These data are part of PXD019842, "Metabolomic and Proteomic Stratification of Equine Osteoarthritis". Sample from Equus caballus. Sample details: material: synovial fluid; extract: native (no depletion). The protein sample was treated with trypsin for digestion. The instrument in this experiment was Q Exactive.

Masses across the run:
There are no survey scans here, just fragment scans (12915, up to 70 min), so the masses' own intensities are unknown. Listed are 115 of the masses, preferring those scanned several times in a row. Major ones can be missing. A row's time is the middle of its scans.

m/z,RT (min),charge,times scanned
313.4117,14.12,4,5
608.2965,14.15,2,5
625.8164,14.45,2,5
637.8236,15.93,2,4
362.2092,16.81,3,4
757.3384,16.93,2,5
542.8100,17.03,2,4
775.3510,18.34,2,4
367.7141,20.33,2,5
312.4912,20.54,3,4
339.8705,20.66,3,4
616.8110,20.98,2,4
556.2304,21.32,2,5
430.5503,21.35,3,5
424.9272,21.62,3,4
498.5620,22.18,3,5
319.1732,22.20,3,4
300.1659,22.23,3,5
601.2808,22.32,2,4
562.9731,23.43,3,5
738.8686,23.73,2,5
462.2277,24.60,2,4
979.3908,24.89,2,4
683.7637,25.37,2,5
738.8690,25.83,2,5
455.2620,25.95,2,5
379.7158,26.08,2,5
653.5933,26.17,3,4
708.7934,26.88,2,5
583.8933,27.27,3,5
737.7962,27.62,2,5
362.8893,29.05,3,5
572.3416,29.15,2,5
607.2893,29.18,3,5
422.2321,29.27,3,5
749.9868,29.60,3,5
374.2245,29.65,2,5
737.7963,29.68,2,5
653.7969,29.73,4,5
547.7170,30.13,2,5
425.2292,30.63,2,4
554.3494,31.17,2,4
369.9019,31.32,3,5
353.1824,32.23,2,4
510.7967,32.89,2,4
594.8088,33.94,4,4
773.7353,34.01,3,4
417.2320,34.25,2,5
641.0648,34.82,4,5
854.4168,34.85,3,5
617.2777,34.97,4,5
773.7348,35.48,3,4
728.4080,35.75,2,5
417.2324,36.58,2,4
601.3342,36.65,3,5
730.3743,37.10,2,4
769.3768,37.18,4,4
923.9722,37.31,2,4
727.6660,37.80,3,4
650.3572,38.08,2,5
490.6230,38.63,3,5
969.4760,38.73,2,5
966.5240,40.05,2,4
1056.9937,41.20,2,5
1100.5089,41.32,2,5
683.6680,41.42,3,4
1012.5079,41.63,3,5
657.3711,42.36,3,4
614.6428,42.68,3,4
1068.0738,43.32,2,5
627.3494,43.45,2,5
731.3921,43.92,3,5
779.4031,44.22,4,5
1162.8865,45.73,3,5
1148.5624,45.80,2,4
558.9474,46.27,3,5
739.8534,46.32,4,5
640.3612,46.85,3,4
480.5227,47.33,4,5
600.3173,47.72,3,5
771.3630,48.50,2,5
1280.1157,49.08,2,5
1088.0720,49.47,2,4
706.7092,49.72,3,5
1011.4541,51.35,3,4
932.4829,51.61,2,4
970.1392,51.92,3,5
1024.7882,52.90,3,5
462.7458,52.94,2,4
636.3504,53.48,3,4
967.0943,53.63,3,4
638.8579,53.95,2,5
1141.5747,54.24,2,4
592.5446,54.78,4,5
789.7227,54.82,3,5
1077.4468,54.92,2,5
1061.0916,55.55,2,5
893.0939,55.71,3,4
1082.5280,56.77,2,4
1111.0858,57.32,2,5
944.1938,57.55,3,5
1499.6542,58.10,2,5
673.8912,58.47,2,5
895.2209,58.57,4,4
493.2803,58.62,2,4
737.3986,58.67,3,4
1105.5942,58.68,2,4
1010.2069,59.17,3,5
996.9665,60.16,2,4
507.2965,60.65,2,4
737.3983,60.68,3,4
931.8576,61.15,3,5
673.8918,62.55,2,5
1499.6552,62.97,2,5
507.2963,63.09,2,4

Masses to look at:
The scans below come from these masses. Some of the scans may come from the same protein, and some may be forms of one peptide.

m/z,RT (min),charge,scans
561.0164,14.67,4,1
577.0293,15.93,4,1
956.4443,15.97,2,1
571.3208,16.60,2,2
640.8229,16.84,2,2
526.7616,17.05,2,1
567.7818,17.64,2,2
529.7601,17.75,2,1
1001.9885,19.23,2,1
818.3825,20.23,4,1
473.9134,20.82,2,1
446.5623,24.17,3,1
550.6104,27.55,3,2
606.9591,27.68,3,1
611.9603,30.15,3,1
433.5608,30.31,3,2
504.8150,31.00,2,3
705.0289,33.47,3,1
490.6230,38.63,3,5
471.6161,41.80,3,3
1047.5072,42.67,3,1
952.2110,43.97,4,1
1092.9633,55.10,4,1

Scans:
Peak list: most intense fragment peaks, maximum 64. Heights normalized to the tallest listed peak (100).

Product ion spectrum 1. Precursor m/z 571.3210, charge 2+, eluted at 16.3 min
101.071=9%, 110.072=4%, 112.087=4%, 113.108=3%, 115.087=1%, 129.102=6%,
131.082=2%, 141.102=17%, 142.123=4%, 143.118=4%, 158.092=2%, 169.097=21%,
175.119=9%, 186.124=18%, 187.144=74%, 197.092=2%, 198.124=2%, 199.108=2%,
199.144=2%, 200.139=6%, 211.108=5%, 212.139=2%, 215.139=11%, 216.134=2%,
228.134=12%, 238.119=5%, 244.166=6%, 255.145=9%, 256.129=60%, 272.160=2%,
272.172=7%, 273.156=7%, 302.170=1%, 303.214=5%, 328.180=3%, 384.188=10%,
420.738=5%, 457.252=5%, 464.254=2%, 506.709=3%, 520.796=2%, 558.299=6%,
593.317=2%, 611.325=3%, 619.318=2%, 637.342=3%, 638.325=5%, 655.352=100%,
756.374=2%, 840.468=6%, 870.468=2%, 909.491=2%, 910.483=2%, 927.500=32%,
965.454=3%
Fragment ions: 101.071 (immonium Q), 112.087 (immonium R-NH3), 158.092 (y1-NH3), 175.119 (y1), 187.144 (a2), 199.108 (int PT), 215.139 (b2), 238.119 (int PTG-H2O), 255.145 (y2-NH3), 256.129 (int PTG), 272.172 (y2), 273.156 (int SK[+57.0215]), 302.170 (b3), 328.180 (y6^2+), 384.188 (int PTGQ), 420.738 (y7^2+), 457.252 (y4), 464.254 (y8^2+), 520.796 (y9^2+), 558.299 (y5), 637.342 (y6-H2O), 638.325 (y6-NH3), 655.352 (y6), 840.468 (y7), 870.468 (b8), 909.491 (y8-H2O), 910.483 (y8-NH3), 927.500 (y8)
Proposed peptide: TISK[+57.0215]PTGQPR (prob. 0.90)
From: Immunoglobulin heavy constant mu (IGHM, A0A5F5PLA4)

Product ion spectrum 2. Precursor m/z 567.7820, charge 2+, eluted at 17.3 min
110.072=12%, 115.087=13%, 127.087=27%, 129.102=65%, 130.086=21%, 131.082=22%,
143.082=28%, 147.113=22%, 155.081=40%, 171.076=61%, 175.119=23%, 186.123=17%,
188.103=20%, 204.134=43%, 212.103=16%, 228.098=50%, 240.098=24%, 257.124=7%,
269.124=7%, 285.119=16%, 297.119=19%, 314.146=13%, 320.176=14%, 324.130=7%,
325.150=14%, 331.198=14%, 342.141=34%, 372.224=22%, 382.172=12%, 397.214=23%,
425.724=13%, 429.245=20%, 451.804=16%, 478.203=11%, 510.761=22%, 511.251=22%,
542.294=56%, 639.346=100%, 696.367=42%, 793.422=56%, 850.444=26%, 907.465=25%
Fragment ions: 127.087 (int GP-CO), 129.102 (y1-H2O), 130.086 (y1-NH3), 143.082 (int GP[+15.9949]-CO), 147.113 (y1), 155.081 (int GP), 171.076 (int GP[+15.9949]), 186.123 (y2-H2O), 204.134 (y2), 212.103 (int GGP), 228.098 (b3), 257.124 (a4), 269.124 (int GGPG), 285.119 (b4), 314.146 (a5), 320.176 (y7^2+), 324.130 (b5-H2O), 325.150 (int P[+15.9949]GGP), 342.141 (b5), 372.224 (y4), 382.172 (int P[+15.9949]GGPG), 397.214 (y9^2+), 425.724 (y10^2+), 429.245 (y5), 478.203 (b7-H2O), 510.761 (y12^2+), 542.294 (y6), 639.346 (y7), 696.367 (y8), 793.422 (y9), 850.444 (y10), 907.465 (y11)
Proposed peptide: GGP[+15.9949]GGPGPP[+15.9949]GPAGK (prob. 0.75)
From: Collagen type III alpha 1 chain (COL3A1, A0A9L0T3T3), if the peptide is right

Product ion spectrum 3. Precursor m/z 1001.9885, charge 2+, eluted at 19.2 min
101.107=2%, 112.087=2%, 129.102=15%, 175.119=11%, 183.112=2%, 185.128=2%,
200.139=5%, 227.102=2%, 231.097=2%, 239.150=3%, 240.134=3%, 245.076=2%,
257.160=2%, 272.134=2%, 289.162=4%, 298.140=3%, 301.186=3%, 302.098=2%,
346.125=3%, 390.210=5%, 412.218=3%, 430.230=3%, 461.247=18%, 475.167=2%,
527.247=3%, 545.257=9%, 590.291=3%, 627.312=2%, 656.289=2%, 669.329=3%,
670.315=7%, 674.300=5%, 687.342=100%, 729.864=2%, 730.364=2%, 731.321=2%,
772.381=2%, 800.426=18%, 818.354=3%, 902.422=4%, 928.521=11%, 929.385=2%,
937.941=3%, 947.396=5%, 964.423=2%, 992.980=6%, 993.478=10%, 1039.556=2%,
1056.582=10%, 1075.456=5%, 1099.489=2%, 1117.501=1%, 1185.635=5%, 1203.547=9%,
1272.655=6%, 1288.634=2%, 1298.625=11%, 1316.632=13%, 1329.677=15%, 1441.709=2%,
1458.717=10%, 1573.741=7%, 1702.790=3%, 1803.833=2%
Fragment ions: 101.107 (a1), 112.087 (immonium R-NH3), 175.119 (y1), 183.112 (b2-NH3), 200.139 (b2), 227.102 (int PE), 231.097 (int TE), 245.076 (int ED), 257.160 (int QK), 272.134 (y2-NH3), 289.162 (y2), 298.140 (int PEA), 301.186 (b3), 302.098 (int DEG), 346.125 (int TED), 390.210 (y3), 412.218 (b4-H2O), 430.230 (b4), 461.247 (y4), 475.167 (int TEDE), 527.247 (b5-H2O), 545.257 (b5), 590.291 (y5), 656.289 (b6-H2O), 669.329 (y6-H2O), 670.315 (y6-NH3), 674.300 (b6), 687.342 (y6), 729.864 (y13^2+), 730.364 (y13^2+ iso1), 731.321 (b7), 800.426 (y7), 818.354 (b8), 902.422 (y16^2+), 928.521 (y8), 929.385 (b9-H2O), 937.941 (y17^2+), 947.396 (b9), 992.980 (prec-H2O^2+), 993.478 (prec-NH3^2+), 1039.556 (y9-NH3), 1056.582 (y9), 1075.456 (b10), 1203.547 (b11), 1272.655 (y11), 1288.634 (a12), 1298.625 (b12-H2O), 1316.632 (b12), 1329.677 (y12), 1458.717 (y13), 1573.741 (y14), 1702.790 (y15), 1803.833 (y16)
Proposed peptide: KATEDEGSEQKIPEATNR (prob. 0.99)
From: Antithrombin-III (SERPINC1, A0A9L0S3J2)

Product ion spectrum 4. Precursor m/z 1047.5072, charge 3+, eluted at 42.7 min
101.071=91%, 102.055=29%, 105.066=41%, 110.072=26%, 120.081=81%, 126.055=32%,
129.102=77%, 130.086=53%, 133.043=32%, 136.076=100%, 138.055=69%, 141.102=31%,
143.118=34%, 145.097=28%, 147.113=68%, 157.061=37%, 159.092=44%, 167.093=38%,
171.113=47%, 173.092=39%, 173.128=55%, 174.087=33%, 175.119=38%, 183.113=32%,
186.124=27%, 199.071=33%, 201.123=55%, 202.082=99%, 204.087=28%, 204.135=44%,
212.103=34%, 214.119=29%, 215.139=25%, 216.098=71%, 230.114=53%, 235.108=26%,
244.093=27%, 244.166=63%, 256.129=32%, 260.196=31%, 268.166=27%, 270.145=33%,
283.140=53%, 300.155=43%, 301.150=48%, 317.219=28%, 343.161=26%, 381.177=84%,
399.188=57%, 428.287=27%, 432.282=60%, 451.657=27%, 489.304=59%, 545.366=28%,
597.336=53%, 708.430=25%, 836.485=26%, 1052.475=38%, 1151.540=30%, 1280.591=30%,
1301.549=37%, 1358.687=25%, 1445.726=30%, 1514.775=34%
Fragment ions: 101.071 (immonium Q), 102.055 (immonium E), 110.072 (immonium H), 120.081 (immonium F), 129.102 (y1-H2O), 130.086 (y1-NH3), 136.076 (immonium Y), 147.113 (y1), 174.087 (a2), 202.082 (b2), 260.196 (y2), 283.140 (b3-H2O), 301.150 (b3), 343.161 (int VNE), 432.282 (y4), 545.366 (y5), 708.430 (y6), 836.485 (y7), 1052.475 (b9), 1151.540 (b10), 1280.591 (b11), 1358.687 (y12), 1445.726 (y13)
Proposed peptide: NSVNELSH[+57.0215]NVESISQSSSSNFQYITALK (prob. 0.30); or NSVNE[+57.0215]LSHNVESISQSSSSNFQYITALK (prob. 0.10)
From: Fibrinogen beta chain (FGB, F6PH38), if the peptide is right

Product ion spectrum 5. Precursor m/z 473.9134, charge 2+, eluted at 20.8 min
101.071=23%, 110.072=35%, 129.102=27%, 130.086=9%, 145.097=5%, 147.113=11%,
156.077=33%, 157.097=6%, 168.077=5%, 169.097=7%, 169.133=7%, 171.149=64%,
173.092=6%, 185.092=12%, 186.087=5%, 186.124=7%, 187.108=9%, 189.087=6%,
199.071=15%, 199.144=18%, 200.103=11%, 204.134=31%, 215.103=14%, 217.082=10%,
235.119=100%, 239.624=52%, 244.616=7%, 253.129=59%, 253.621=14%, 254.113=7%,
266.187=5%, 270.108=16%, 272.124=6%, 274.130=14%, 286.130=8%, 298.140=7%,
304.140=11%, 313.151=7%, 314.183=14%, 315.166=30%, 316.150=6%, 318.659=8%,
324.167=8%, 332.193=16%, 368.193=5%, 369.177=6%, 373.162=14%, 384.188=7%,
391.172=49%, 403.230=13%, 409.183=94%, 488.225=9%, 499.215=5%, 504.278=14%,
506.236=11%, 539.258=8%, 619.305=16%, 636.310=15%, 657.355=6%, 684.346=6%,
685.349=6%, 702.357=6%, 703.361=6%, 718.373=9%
Fragment ions: no assignments
Proposed peptide: unidentified

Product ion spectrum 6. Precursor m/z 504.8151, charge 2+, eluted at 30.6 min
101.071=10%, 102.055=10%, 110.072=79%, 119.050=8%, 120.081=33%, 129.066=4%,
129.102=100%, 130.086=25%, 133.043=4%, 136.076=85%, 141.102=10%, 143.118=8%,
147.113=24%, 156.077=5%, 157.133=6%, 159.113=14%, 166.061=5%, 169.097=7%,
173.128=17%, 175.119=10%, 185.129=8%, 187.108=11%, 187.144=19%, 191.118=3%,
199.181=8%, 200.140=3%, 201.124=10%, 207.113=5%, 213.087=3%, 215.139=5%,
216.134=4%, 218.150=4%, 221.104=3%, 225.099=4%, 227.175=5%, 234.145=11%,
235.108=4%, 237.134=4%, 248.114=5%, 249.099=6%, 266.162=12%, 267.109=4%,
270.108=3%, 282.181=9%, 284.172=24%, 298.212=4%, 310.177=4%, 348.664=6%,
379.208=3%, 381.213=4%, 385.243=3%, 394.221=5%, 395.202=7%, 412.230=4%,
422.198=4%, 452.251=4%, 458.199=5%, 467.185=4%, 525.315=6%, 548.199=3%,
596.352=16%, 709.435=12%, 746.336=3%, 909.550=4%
Fragment ions: 101.071 (immonium Q), 110.072 (immonium H), 129.102 (y1-H2O), 130.086 (y1-NH3), 147.113 (y1), 159.113 (a2), 169.097 (b2-H2O), 187.108 (b2), 266.162 (y2-H2O), 282.181 (b3-H2O), 284.172 (y2), 298.212 (int ILA), 379.208 (int IQH), 385.243 (int SILA), 394.221 (y3-H2O), 395.202 (y3-NH3), 412.230 (y3), 525.315 (y4), 596.352 (y5), 709.435 (y6), 909.550 (y8)
Proposed peptide: VSILAIQHK (prob. 0.99)
From: Immunoglobulin heavy constant mu (IGHM, A0A5F5PLA4)

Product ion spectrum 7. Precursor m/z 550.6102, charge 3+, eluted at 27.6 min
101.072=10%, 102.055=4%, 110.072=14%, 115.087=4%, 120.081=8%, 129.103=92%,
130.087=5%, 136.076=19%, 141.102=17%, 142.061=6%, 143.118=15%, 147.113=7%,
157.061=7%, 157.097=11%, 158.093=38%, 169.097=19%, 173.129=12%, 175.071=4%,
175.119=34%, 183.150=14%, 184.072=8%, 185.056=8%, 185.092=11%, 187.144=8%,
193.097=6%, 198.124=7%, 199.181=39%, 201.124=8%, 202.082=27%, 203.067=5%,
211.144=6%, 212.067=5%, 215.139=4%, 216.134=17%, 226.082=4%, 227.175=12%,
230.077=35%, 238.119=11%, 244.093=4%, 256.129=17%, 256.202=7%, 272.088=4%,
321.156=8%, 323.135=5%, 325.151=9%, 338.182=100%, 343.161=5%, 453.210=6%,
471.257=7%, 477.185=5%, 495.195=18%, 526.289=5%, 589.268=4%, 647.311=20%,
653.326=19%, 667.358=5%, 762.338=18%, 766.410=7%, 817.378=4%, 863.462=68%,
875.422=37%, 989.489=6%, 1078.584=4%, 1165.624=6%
Fragment ions: 136.076 (immonium Y), 158.093 (y1-NH3), 175.119 (y1), 202.082 (a2), 212.067 (b2-H2O), 230.077 (b2), 238.119 (int SPA-H2O), 256.129 (int SPA), 321.156 (y2-NH3), 338.182 (y2), 343.161 (int SPAS), 453.210 (y3), 471.257 (int PASSK), 526.289 (int PISID), 653.326 (y5), 667.358 (y12^2+), 766.410 (y6), 863.462 (y7), 1078.584 (y9), 1165.624 (y10)
Proposed peptide: [+57.0215]-GDSPASSKPISIDYR (prob. 0.60); or GD[+57.0215]SPASSKPISIDYR (prob. 0.10)
From: Fibronectin (FN1, Q28377), if the peptide is right

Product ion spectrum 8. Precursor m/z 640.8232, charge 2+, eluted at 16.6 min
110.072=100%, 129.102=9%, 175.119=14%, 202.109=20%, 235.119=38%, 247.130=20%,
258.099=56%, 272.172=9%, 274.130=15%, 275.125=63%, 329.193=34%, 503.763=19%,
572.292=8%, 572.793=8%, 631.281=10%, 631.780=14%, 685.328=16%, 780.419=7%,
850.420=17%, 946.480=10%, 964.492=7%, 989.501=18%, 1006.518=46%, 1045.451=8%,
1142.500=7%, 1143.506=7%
Fragment ions: 110.072 (immonium H), 175.119 (y1), 235.119 (int HP), 247.130 (a2), 272.172 (y2), 275.125 (b2), 503.763 (y9^2+), 572.292 (y10^2+), 572.793 (y10^2+ iso1), 780.419 (y7), 989.501 (y9-NH3), 1006.518 (y9)
Proposed peptide: HHPEHTGGRPR (prob. 0.99)
From: Fibronectin (FN1, Q28377)

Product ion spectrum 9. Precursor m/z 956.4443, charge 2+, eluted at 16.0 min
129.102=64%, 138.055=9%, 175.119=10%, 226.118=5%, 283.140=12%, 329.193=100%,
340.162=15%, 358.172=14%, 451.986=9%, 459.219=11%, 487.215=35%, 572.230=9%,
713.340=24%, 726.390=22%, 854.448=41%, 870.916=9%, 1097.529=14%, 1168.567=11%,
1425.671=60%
Fragment ions: 175.119 (y1), 226.118 (int GAP), 283.140 (b3-H2O), 329.193 (y3), 340.162 (b4-H2O), 358.172 (b4), 459.219 (a5), 487.215 (b5), 713.340 (y16^2+), 726.390 (y7), 854.448 (y9), 1097.529 (y12), 1168.567 (y13), 1425.671 (y16)
Proposed peptide: GDKGEP[+15.9949]GSAGADGAPGKDGPR (prob. 0.40)
From: Collagen type III alpha 1 chain (COL3A1, A0A9L0T3T3), if the peptide is right

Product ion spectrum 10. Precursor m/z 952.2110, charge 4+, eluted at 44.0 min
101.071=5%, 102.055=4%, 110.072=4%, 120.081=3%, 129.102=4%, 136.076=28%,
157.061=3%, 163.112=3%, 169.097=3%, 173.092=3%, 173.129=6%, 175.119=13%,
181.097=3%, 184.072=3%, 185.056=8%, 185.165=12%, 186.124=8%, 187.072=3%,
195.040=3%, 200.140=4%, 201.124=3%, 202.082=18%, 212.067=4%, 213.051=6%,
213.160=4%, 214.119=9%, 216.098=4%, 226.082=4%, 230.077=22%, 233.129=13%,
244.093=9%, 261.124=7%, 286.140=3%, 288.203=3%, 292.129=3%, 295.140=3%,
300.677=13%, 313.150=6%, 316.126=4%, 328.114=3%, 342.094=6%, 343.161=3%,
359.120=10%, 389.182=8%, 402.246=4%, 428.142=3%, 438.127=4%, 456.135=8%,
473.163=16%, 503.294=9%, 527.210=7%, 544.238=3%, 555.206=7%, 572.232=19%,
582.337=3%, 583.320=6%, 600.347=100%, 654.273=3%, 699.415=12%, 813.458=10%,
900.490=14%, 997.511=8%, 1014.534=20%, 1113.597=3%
Fragment ions: 101.071 (immonium Q), 102.055 (immonium E), 110.072 (immonium H), 136.076 (immonium Y), 173.129 (int TV-CO), 175.119 (y1), 186.124 (int NV-CO), 187.072 (int GE), 201.124 (int TV), 202.082 (a2), 212.067 (b2-H2O), 213.051 (b2-NH3), 214.119 (int NV), 216.098 (int TN), 226.082 (int NE-H2O), 230.077 (b2), 244.093 (int NE), 286.140 (int VGE), 288.203 (y2), 295.140 (int PTN-H2O), 300.677 (y5^2+), 313.150 (int PTN), 316.126 (int NSN), 342.094 (b3-NH3), 343.161 (int ENV), 359.120 (b3), 402.246 (y3), 456.135 (b4-NH3), 473.163 (b4), 503.294 (y4), 544.238 (a5), 555.206 (b5-NH3), 572.232 (b5), 582.337 (y5-H2O), 583.320 (y5-NH3), 600.347 (y5), 654.273 (b6-NH3), 699.415 (y6), 813.458 (y7), 900.490 (y8), 997.511 (y9-NH3), 1014.534 (y9), 1113.597 (y10)
Proposed peptide: DNENVVGEYSSELEKHQLYIDETVNSNVPTNIR (prob. 0.90)
From: Fibrinogen beta chain (FGB, F6PH38)

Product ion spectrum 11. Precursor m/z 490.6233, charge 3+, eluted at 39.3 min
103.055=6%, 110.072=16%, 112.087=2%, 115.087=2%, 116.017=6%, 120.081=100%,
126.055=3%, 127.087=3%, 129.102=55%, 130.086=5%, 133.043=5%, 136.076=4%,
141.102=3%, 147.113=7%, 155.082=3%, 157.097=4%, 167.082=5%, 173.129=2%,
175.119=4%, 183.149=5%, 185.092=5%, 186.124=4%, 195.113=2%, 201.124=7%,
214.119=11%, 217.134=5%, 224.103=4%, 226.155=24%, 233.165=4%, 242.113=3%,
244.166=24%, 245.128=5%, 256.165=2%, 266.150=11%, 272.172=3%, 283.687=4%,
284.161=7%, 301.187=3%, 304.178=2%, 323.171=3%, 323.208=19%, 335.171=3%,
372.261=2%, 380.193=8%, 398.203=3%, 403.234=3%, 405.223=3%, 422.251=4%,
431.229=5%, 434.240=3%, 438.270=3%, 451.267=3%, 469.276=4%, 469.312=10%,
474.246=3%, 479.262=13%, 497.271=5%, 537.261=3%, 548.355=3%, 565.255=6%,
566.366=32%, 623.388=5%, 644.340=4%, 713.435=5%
Fragment ions: 120.081 (immonium F), 127.087 (int GP-CO), 129.102 (a2), 130.086 (y1-NH3), 147.113 (y1), 155.082 (int GP), 157.097 (b2), 167.082 (int PS-H2O), 185.092 (int PS), 186.124 (a3), 195.113 (int PP), 214.119 (b3), 217.134 (int FP-CO), 224.103 (int GPS-H2O), 226.155 (y2-H2O), 242.113 (int GPS), 244.166 (y2), 245.128 (int FP), 266.150 (int PSV-H2O), 283.687 (y5^2+), 284.161 (int PSV), 323.208 (int PPK), 372.261 (y3), 380.193 (b5-H2O), 398.203 (b5), 431.229 (int PSVF), 469.276 (a6), 469.312 (y4), 479.262 (b6-H2O), 497.271 (b6), 566.366 (y5), 644.340 (b7), 713.435 (y6)
Proposed peptide: GVGPSVFIFPPKPK (prob. 0.99)
From: Immunoglobulin heavy constant mu (IGHM, A0A5F5PLA4)

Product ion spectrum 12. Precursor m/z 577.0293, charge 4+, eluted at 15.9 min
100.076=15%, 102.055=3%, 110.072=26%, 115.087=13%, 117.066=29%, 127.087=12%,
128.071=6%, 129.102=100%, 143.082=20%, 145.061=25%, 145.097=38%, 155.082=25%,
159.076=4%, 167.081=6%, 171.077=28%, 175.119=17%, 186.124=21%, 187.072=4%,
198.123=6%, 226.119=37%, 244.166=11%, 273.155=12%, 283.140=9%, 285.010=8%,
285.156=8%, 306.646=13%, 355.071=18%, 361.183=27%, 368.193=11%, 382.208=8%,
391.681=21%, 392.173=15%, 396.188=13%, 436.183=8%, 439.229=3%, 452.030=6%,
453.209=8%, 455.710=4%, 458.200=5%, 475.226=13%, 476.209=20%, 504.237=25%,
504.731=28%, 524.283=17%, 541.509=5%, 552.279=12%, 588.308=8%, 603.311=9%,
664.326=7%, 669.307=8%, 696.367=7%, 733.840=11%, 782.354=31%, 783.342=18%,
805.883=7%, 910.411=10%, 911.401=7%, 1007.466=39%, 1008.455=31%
Fragment ions: 102.055 (immonium E), 110.072 (immonium H), 117.066 (a2), 145.061 (b2), 175.119 (y1), 226.119 (int PGA), 273.155 (int SGK), 285.156 (int QGV), 306.646 (y5^2+), 361.183 (y3), 391.681 (y7^2+), 396.188 (int PGAP[+15.9949]G), 455.710 (y9^2+), 458.200 (y4-NH3), 475.226 (y4), 504.237 (y10^2+), 664.326 (y20^3+), 669.307 (y6), 782.354 (y7), 910.411 (y9), 1007.466 (y10)
Proposed peptide: GSP[+15.9949]GP[+15.9949]QGVKGESGKPGAP[+15.9949]GHNGER (prob. 0.35)
From: Collagen type III alpha 1 chain (COL3A1, A0A9L0T3T3), if the peptide is right

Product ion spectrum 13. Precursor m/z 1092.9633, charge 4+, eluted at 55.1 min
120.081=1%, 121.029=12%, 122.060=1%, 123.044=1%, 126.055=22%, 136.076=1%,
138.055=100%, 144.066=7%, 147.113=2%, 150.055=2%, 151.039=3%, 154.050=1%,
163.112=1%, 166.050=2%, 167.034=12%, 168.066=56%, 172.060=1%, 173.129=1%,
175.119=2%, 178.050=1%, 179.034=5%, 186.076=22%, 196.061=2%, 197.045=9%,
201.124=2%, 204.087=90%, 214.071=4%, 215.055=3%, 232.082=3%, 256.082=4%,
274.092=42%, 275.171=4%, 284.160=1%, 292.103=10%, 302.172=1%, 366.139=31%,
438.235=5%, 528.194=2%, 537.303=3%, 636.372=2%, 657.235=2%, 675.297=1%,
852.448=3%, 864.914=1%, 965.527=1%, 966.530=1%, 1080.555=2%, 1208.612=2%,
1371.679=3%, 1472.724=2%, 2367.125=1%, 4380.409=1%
Fragment ions: no assignments
Proposed peptide: not identified

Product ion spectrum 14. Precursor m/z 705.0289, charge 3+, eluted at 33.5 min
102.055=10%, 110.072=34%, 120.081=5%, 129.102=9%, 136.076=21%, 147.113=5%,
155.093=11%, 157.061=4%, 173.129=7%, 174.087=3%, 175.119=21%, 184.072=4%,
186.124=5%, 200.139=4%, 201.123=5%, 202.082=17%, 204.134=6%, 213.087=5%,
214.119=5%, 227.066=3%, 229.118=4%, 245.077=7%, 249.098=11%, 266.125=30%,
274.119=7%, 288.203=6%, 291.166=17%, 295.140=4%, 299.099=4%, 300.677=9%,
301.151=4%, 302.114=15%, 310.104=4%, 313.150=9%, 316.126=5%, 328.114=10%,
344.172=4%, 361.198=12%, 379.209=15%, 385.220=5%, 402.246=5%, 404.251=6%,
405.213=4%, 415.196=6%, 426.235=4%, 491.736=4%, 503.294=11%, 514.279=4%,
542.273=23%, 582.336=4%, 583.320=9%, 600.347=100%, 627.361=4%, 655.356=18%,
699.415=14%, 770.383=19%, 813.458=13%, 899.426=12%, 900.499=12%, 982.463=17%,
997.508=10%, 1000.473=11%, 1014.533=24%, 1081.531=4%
Against scan 10, the neutral mass is about 1692.75 Da lighter. The peaks in common include that scan's y3, y4, y5, y5^2+, y6, y7, y8 and y9.
Fragment ions: 102.055 (immonium E), 110.072 (immonium H), 136.076 (immonium Y), 173.129 (int TV-CO), 174.087 (int NS-CO), 175.119 (y1), 184.072 (int NS-H2O), 186.124 (int VN-CO), 201.123 (int TV), 202.082 (int NS), 214.119 (int VN), 227.066 (int DE-H2O), 229.118 (int ID), 245.077 (int DE), 249.098 (b2-NH3), 266.125 (b2), 288.203 (y2), 295.140 (int PTN-H2O), 300.677 (y5^2+), 301.151 (int VNS), 313.150 (int PTN), 316.126 (int NSN), 361.198 (b3-H2O), 379.209 (b3), 385.220 (y3-NH3), 402.246 (y3), 405.213 (int QLY), 415.196 (int VNSN), 426.235 (int PTNI), 491.736 (b8-H2O^2+), 503.294 (y4), 514.279 (a4), 542.273 (b4), 582.336 (y5-H2O), 583.320 (y5-NH3), 600.347 (y5), 627.361 (a5), 655.356 (b5), 699.415 (y6), 770.383 (b6), 813.458 (y7), 899.426 (b7), 900.499 (y8), 982.463 (b8-H2O), 997.508 (y9-NH3), 1000.473 (b8), 1014.533 (y9), 1081.531 (b9-H2O)
Proposed peptide: HQLYIDETVNSNVPTNIR (prob. 0.99)
From: Fibrinogen beta chain (FGB, F6PH38)

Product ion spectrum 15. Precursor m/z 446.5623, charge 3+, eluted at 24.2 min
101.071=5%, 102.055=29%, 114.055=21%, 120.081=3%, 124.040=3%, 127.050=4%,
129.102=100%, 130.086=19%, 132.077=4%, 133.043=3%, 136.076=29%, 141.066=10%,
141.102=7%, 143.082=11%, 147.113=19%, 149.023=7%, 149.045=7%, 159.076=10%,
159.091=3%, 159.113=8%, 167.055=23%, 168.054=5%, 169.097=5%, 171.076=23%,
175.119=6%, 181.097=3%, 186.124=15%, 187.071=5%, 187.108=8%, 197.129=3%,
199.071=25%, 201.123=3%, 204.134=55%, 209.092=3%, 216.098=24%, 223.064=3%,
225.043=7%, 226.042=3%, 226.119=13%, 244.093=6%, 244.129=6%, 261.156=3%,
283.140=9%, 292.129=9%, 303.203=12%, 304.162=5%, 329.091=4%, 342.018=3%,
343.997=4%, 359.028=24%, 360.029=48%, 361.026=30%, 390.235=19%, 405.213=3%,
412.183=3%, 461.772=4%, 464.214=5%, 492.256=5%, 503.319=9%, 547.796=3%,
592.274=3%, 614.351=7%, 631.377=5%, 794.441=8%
Fragment ions: 101.071 (immonium Q), 102.055 (immonium E), 129.102 (y1-H2O), 130.086 (y1-NH3), 136.076 (immonium Y), 147.113 (y1), 186.124 (y2-H2O), 187.108 (y2-NH3), 204.134 (y2), 216.098 (a2), 226.119 (int SVG-H2O), 244.093 (b2), 244.129 (int SVG), 303.203 (y3), 390.235 (y4), 405.213 (int YQL), 461.772 (y8^2+), 464.214 (int GDKY), 503.319 (y5), 547.796 (y10^2+), 614.351 (y6-NH3), 631.377 (y6), 794.441 (y7)
Proposed peptide: [+57.0215]-GEGDKYQLSVGK (prob. 0.60); or GEGD[+57.0215]KYQLSVGK (prob. 0.10)
From: Fibrinogen beta chain (FGB, F6PH38), if the peptide is right

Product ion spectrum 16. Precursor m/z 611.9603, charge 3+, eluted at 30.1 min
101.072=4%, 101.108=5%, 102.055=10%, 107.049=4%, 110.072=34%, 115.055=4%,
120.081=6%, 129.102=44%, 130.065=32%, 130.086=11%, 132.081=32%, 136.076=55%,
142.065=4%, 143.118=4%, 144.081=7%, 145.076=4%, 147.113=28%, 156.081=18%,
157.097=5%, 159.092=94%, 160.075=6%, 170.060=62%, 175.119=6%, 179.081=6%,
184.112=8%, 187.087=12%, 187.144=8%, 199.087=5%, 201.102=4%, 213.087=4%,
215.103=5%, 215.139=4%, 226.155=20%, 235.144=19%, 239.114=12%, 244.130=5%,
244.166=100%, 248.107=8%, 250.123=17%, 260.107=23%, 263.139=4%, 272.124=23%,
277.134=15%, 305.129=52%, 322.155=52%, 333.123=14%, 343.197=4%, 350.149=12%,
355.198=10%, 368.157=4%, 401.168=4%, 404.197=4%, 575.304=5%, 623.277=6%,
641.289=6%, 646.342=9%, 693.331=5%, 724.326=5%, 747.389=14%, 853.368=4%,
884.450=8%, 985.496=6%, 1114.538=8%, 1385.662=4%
Fragment ions: 101.108 (immonium K), 102.055 (immonium E), 110.072 (immonium H), 129.102 (y1-H2O), 130.086 (y1-NH3), 136.076 (immonium Y), 147.113 (y1), 157.097 (int GV), 159.092 (immonium W), 215.103 (int VD), 226.155 (y2-H2O), 235.144 (int YV-CO), 239.114 (int TH), 244.166 (y2), 263.139 (int YV), 272.124 (int VDG), 322.155 (a2), 350.149 (b2), 355.198 (y3-H2O), 368.157 (int ETH), 401.168 (int DGVE), 575.304 (y5), 646.342 (y6), 693.331 (y13^2+), 747.389 (y7), 884.450 (y8), 985.496 (y9), 1114.538 (y10), 1385.662 (y13)
Proposed peptide: WYVDGVETHTATTEPK (prob. 0.99)
From: Immunoglobulin heavy constant mu (IGHM, A0A5F5PLA4)

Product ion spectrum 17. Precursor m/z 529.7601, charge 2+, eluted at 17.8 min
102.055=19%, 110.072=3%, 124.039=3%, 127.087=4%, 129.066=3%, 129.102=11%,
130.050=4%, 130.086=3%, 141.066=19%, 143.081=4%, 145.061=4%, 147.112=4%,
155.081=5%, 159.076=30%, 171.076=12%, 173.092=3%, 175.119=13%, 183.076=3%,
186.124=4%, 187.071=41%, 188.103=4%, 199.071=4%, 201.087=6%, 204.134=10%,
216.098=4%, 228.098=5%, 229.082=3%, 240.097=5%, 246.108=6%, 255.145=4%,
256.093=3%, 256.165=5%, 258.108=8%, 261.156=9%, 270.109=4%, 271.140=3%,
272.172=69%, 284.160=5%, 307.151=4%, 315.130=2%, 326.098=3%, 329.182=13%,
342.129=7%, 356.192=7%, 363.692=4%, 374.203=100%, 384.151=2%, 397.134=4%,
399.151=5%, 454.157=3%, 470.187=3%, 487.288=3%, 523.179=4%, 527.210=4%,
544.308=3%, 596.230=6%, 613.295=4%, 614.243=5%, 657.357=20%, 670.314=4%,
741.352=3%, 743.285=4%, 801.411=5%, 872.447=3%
Fragment ions: 102.055 (immonium E), 129.066 (int AG), 129.102 (y1-H2O), 130.086 (y1-NH3), 143.081 (int P[+15.9949]G-CO), 145.061 (int GS), 147.112 (y1), 159.076 (a2), 171.076 (int P[+15.9949]G), 173.092 (int EA-CO), 183.076 (int EA-H2O), 186.124 (y2-H2O), 187.071 (b2), 201.087 (int EA), 204.134 (y2), 216.098 (int AGS), 228.098 (int P[+15.9949]GG), 240.097 (b3-H2O), 258.108 (b3), 261.156 (y3), 284.160 (int P[+15.9949]GI), 315.130 (b4), 329.182 (y7^2+), 356.192 (y4-H2O), 363.692 (y8-H2O^2+), 374.203 (y4), 384.151 (b5-H2O), 487.288 (y5), 544.308 (y6), 657.357 (y7), 801.411 (y9), 872.447 (y10)
Proposed peptide: GEAGSP[+15.9949]GIP[+15.9949]GGK (prob. 0.90)
From: Collagen type III alpha 1 chain (COL3A1, A0A9L0T3T3)

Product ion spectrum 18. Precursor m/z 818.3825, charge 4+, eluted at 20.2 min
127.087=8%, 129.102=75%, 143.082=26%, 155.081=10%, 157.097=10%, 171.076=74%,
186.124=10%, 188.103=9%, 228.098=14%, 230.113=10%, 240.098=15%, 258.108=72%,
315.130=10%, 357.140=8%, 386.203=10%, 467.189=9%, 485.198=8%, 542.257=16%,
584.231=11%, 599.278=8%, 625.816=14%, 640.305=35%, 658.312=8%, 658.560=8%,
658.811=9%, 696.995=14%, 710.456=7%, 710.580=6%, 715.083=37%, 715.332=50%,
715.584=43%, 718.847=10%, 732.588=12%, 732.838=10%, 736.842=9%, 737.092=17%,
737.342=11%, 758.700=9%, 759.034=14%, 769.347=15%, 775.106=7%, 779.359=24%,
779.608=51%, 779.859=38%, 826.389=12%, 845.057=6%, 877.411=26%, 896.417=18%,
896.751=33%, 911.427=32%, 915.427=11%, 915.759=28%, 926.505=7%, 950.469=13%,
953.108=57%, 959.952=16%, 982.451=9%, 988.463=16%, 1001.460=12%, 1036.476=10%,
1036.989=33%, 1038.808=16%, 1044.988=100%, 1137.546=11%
Fragment ions: 129.102 (a2), 157.097 (b2), 228.098 (int P[+15.9949]GG), 240.098 (int P[+15.9949]GS-H2O), 258.108 (int P[+15.9949]GS), 315.130 (int QGE), 357.140 (int PGSD), 485.198 (int P[+15.9949]GSP[+15.9949]GG), 542.257 (int PGSDGK), 625.816 (y13^2+), 640.305 (y20^3+), 696.995 (y22^3+), 718.847 (y15^2+), 758.700 (y24^3+), 759.034 (y24^3+ iso1), 779.359 (y34^4+), 779.608 (y34^4+ iso1), 779.859 (y34^4+ iso2), 826.389 (y17^2+), 845.057 (y27^3+), 877.411 (y28^3+), 896.417 (y29^3+), 896.751 (y29^3+ iso1), 911.427 (y19^2+), 915.427 (y30^3+), 915.759 (y30^3+ iso1), 950.469 (y10), 953.108 (y31^3+), 959.952 (y20^2+), 988.463 (y21^2+), 1036.476 (y22-NH3^2+), 1038.808 (y34^3+), 1044.988 (y22^2+), 1137.546 (y24^2+)
Proposed peptide: GVP[+15.9949]GSP[+15.9949]GGPGSDGKP[+15.9949]GPP[+15.9949]GSQGESGRP[+15.9949]GPP[+15.9949]GPSGPR (prob. 0.25)
From: Collagen type III alpha 1 chain (COL3A1, A0A9L0T3T3), if the peptide is right

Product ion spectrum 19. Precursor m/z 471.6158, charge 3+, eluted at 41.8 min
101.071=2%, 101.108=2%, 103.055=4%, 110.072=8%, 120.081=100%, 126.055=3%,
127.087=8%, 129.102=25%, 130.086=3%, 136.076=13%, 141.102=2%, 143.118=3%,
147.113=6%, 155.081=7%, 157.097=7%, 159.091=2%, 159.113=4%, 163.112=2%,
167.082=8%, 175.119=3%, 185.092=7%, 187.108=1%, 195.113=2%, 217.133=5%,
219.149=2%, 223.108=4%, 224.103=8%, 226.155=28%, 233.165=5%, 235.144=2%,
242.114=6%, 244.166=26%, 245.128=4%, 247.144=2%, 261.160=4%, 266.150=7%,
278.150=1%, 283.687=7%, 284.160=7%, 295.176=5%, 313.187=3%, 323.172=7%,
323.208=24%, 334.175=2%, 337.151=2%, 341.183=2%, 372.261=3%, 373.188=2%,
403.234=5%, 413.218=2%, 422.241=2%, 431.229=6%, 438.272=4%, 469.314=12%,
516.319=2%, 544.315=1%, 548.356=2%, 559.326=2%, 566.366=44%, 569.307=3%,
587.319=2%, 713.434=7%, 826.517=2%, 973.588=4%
Compared with scan 11, the neutral mass is about 57.02 Da lighter. Recurring here: scan 11's y1, y2, y3, y4, y5, y5^2+ and y6. Shifted by that mass: scan 11's b3 to 157.097 (b2 here), b5 to 341.183 (b4 here), b7 to 587.319 (b6 here).
Fragment ions: 101.108 (immonium K), 120.081 (immonium F), 127.087 (int GP-CO), 129.102 (a2), 130.086 (y1-NH3), 147.113 (y1), 155.081 (int GP), 157.097 (b2), 159.113 (int SV-CO), 167.082 (int PS-H2O), 185.092 (int PS), 187.108 (int SV), 195.113 (int PP), 217.133 (int FP-CO), 219.149 (int VF-CO), 224.103 (int GPS-H2O), 226.155 (a3), 233.165 (int FI-CO), 242.114 (int GPS), 244.166 (y2), 245.128 (int FP), 247.144 (int VF), 261.160 (int FI), 266.150 (int PSV-H2O), 283.687 (y5^2+), 284.160 (int PSV), 313.187 (a4), 323.172 (b4-H2O), 323.208 (int PPK), 334.175 (int SVF), 341.183 (b4), 372.261 (y3), 422.241 (b5-H2O), 431.229 (int PSVF), 469.314 (y4), 544.315 (int PSVFI), 559.326 (a6), 566.366 (y5), 569.307 (b6-H2O), 587.319 (b6), 713.434 (y6), 826.517 (y7), 973.588 (y8)
Proposed peptide: VGPSVFIFPPKPK (prob. 0.99)
From: Immunoglobulin heavy constant mu (IGHM, A0A5F5PLA4)

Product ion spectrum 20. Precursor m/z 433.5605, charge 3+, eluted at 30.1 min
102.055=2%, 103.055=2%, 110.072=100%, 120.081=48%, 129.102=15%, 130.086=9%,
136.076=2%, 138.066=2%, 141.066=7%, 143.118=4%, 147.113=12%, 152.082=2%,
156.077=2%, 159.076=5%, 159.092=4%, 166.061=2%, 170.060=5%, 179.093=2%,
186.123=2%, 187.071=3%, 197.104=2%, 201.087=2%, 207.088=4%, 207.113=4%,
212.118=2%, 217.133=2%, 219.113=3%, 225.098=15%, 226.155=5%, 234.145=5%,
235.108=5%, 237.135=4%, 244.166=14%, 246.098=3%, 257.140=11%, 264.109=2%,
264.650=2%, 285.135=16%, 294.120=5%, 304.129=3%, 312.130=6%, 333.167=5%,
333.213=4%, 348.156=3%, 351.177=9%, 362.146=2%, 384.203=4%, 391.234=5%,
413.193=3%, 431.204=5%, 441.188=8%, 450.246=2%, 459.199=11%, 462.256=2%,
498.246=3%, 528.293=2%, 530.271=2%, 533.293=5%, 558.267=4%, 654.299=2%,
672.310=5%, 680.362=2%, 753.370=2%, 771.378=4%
Fragment ions: 110.072 (immonium H), 120.081 (immonium F), 129.102 (y1-H2O), 130.086 (y1-NH3), 147.113 (y1), 197.104 (a2), 207.088 (b2-H2O), 207.113 (int SF-CO), 225.098 (b2), 226.155 (y2-H2O), 235.108 (int SF), 237.135 (int VH), 244.166 (y2), 257.140 (int HF-CO), 264.650 (y4^2+), 285.135 (int HF), 294.120 (b3-H2O), 312.130 (b3), 351.177 (int NVH), 384.203 (int VHF), 391.234 (y3), 431.204 (a4), 441.188 (b4-H2O), 450.246 (int VNVH), 459.199 (b4), 498.246 (int NVHF), 528.293 (y4), 530.271 (a5), 558.267 (b5), 654.299 (b6-H2O), 672.310 (b6), 753.370 (b7-H2O), 771.378 (b7)
Proposed peptide: HSSFVNVHFPK (prob. 0.75)

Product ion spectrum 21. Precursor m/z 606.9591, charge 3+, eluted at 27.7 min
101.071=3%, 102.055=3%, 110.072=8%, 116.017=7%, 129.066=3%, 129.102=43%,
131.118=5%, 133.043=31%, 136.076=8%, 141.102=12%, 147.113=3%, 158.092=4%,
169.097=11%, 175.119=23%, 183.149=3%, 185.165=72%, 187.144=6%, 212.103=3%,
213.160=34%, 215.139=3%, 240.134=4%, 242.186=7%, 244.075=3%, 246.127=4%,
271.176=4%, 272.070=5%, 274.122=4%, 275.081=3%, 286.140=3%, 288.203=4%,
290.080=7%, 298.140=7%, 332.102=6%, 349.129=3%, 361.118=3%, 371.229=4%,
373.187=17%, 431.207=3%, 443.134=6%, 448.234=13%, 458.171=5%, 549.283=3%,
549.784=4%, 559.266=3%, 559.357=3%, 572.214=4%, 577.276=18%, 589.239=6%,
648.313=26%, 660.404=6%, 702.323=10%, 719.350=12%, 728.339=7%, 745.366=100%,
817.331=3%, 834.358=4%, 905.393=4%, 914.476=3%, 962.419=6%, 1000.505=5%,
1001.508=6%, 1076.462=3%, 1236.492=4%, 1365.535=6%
Fragment ions: 102.055 (immonium E), 133.043 (immonium C(cam)), 141.102 (int PA-CO), 169.097 (int PA), 185.165 (a2), 213.160 (b2), 242.186 (int IK), 371.229 (int IKE), 448.234 (y4), 559.266 (y5-H2O), 577.276 (y5), 648.313 (y6), 745.366 (y7), 905.393 (y8), 914.476 (b8), 962.419 (y9), 1076.462 (y10), 1236.492 (y11), 1365.535 (y12)
Proposed peptide: IVIKEC[+57.0215]NGC[+57.0215]PAEC[+57.0215]LGV (prob. 0.99)
From: Immunoglobulin heavy constant mu (IGHM, A0A5F5PLA4)

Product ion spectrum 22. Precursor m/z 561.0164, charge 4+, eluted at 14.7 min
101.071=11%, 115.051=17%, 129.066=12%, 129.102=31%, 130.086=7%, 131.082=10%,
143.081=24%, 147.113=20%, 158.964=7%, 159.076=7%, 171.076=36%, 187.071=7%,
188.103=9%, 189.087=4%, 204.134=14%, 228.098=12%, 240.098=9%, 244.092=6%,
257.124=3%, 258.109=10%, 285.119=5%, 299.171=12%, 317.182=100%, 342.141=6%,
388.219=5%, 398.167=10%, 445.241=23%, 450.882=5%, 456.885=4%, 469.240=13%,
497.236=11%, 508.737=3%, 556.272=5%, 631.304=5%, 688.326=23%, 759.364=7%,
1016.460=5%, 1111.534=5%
Fragment ions: 101.071 (int AG-CO), 115.051 (b2), 129.066 (int AG), 129.102 (y1-H2O), 130.086 (y1-NH3), 131.082 (int SA-CO), 143.081 (int GP[+15.9949]-CO), 147.113 (y1), 159.076 (int SA), 171.076 (int GP[+15.9949]), 187.071 (int GE), 204.134 (y2), 228.098 (b3), 240.098 (int P[+15.9949]GS-H2O), 244.092 (int GAD), 257.124 (a4), 258.109 (int P[+15.9949]GS), 285.119 (b4), 299.171 (y3-H2O), 317.182 (y3), 342.141 (b5), 388.219 (y4), 398.167 (int P[+15.9949]GGP[+15.9949]G), 445.241 (y5), 497.236 (int P[+15.9949]GGP[+15.9949]GV), 508.737 (y12^2+), 631.304 (y7), 688.326 (y8), 759.364 (y9), 1016.460 (y12)
Proposed peptide: GGP[+15.9949]GGP[+15.9949]GVKGDKGEP[+15.9949]GSAGADGAP[+15.9949]GK (prob. 0.70)
From: Collagen type III alpha 1 chain (COL3A1, A0A9L0T3T3), if the peptide is right

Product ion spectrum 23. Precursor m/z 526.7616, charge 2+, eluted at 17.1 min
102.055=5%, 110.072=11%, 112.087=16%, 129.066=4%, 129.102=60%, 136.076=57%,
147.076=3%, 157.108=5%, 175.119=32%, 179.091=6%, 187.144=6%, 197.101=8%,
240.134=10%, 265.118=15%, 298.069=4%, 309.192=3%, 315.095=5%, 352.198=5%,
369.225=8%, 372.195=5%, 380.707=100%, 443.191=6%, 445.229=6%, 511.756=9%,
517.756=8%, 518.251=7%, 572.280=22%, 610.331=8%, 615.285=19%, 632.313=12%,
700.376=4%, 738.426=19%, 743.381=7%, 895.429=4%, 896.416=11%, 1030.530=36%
Fragment ions: 112.087 (immonium R-NH3), 136.076 (immonium Y), 157.108 (y1-H2O), 175.119 (y1), 315.095 (b2), 352.198 (y3-NH3), 369.225 (y3), 443.191 (b3), 445.229 (y8^2+), 517.756 (prec-H2O^2+), 518.251 (prec-NH3^2+), 610.331 (y6), 738.426 (y7)
Proposed peptide: YEKPGSPPR, carrying a sodium ion in place of a proton (+21.982 Da) at an undetermined site (prob. 0.90)
From: Fibronectin (FN1, Q28377)

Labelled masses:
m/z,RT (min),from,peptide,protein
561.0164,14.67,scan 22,GGP[+15.9949]GGP[+15.9949]GVKGDKGEP[+15.9949]GSAGADGAP[+15.9949]GK (uncertain),"COL3A1, if the peptide is right"
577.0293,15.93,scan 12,GSP[+15.9949]GP[+15.9949]QGVKGESGKPGAP[+15.9949]GHNGER (only a guess),"COL3A1, if the peptide is right"
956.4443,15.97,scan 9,GDKGEP[+15.9949]GSAGADGAPGKDGPR (only a guess),"COL3A1, if the peptide is right"
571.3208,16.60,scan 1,TISK[+57.0215]PTGQPR,IGHM
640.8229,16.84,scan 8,HHPEHTGGRPR,FN1
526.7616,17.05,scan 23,YEKPGSPPR with a sodium ion in place of a proton (+21.982 Da) (unlocalised),FN1
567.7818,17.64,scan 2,GGP[+15.9949]GGPGPP[+15.9949]GPAGK (uncertain),"COL3A1, if the peptide is right"
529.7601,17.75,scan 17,GEAGSP[+15.9949]GIP[+15.9949]GGK,COL3A1
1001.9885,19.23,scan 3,KATEDEGSEQKIPEATNR,SERPINC1
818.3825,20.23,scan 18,GVP[+15.9949]GSP[+15.9949]GGPGSDGKP[+15.9949]GPP[+15.9949]GSQGESGRP[+15.9949]GPP[+15.9949]GPSGPR (only a guess),"COL3A1, if the peptide is right"
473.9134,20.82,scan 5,unknown,-
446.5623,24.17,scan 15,[+57.0215]-GEGDKYQLSVGK (uncertain),"FGB, if the peptide is right"
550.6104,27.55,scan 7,[+57.0215]-GDSPASSKPISIDYR (uncertain),"FN1, if the peptide is right"
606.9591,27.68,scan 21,IVIKEC[+57.0215]NGC[+57.0215]PAEC[+57.0215]LGV,IGHM
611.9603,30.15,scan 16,WYVDGVETHTATTEPK,IGHM
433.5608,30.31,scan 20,HSSFVNVHFPK (uncertain),-
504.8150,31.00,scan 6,VSILAIQHK,IGHM
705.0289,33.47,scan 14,HQLYIDETVNSNVPTNIR,FGB
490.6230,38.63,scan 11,GVGPSVFIFPPKPK,IGHM
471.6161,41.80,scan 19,VGPSVFIFPPKPK,IGHM
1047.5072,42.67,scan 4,NSVNELSH[+57.0215]NVESISQSSSSNFQYITALK (only a guess),"FGB, if the peptide is right"
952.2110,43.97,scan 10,DNENVVGEYSSELEKHQLYIDETVNSNVPTNIR,FGB
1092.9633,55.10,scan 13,unknown,-

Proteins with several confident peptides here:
- Scans 1, 6, 11, 16, 19 and 21: 6 peptides of Immunoglobulin heavy constant mu (IGHM, A0A5F5PLA4). These scans cover residues 228-255, 284-299, 310-318 and 342-351 of its 525 residues.
- Scans 8 and 23: 2 peptides of Fibronectin (FN1, Q28377). These scans cover residues 1483-1493 and 2028-2036 of its 2477 residues. Scan 7 may belong here too.
- Scans 10 and 14: 2 peptides of Fibrinogen beta chain (FGB, F6PH38). These scans cover residues 168-200 of its 495 residues. Scans 4 and 15 may belong here too.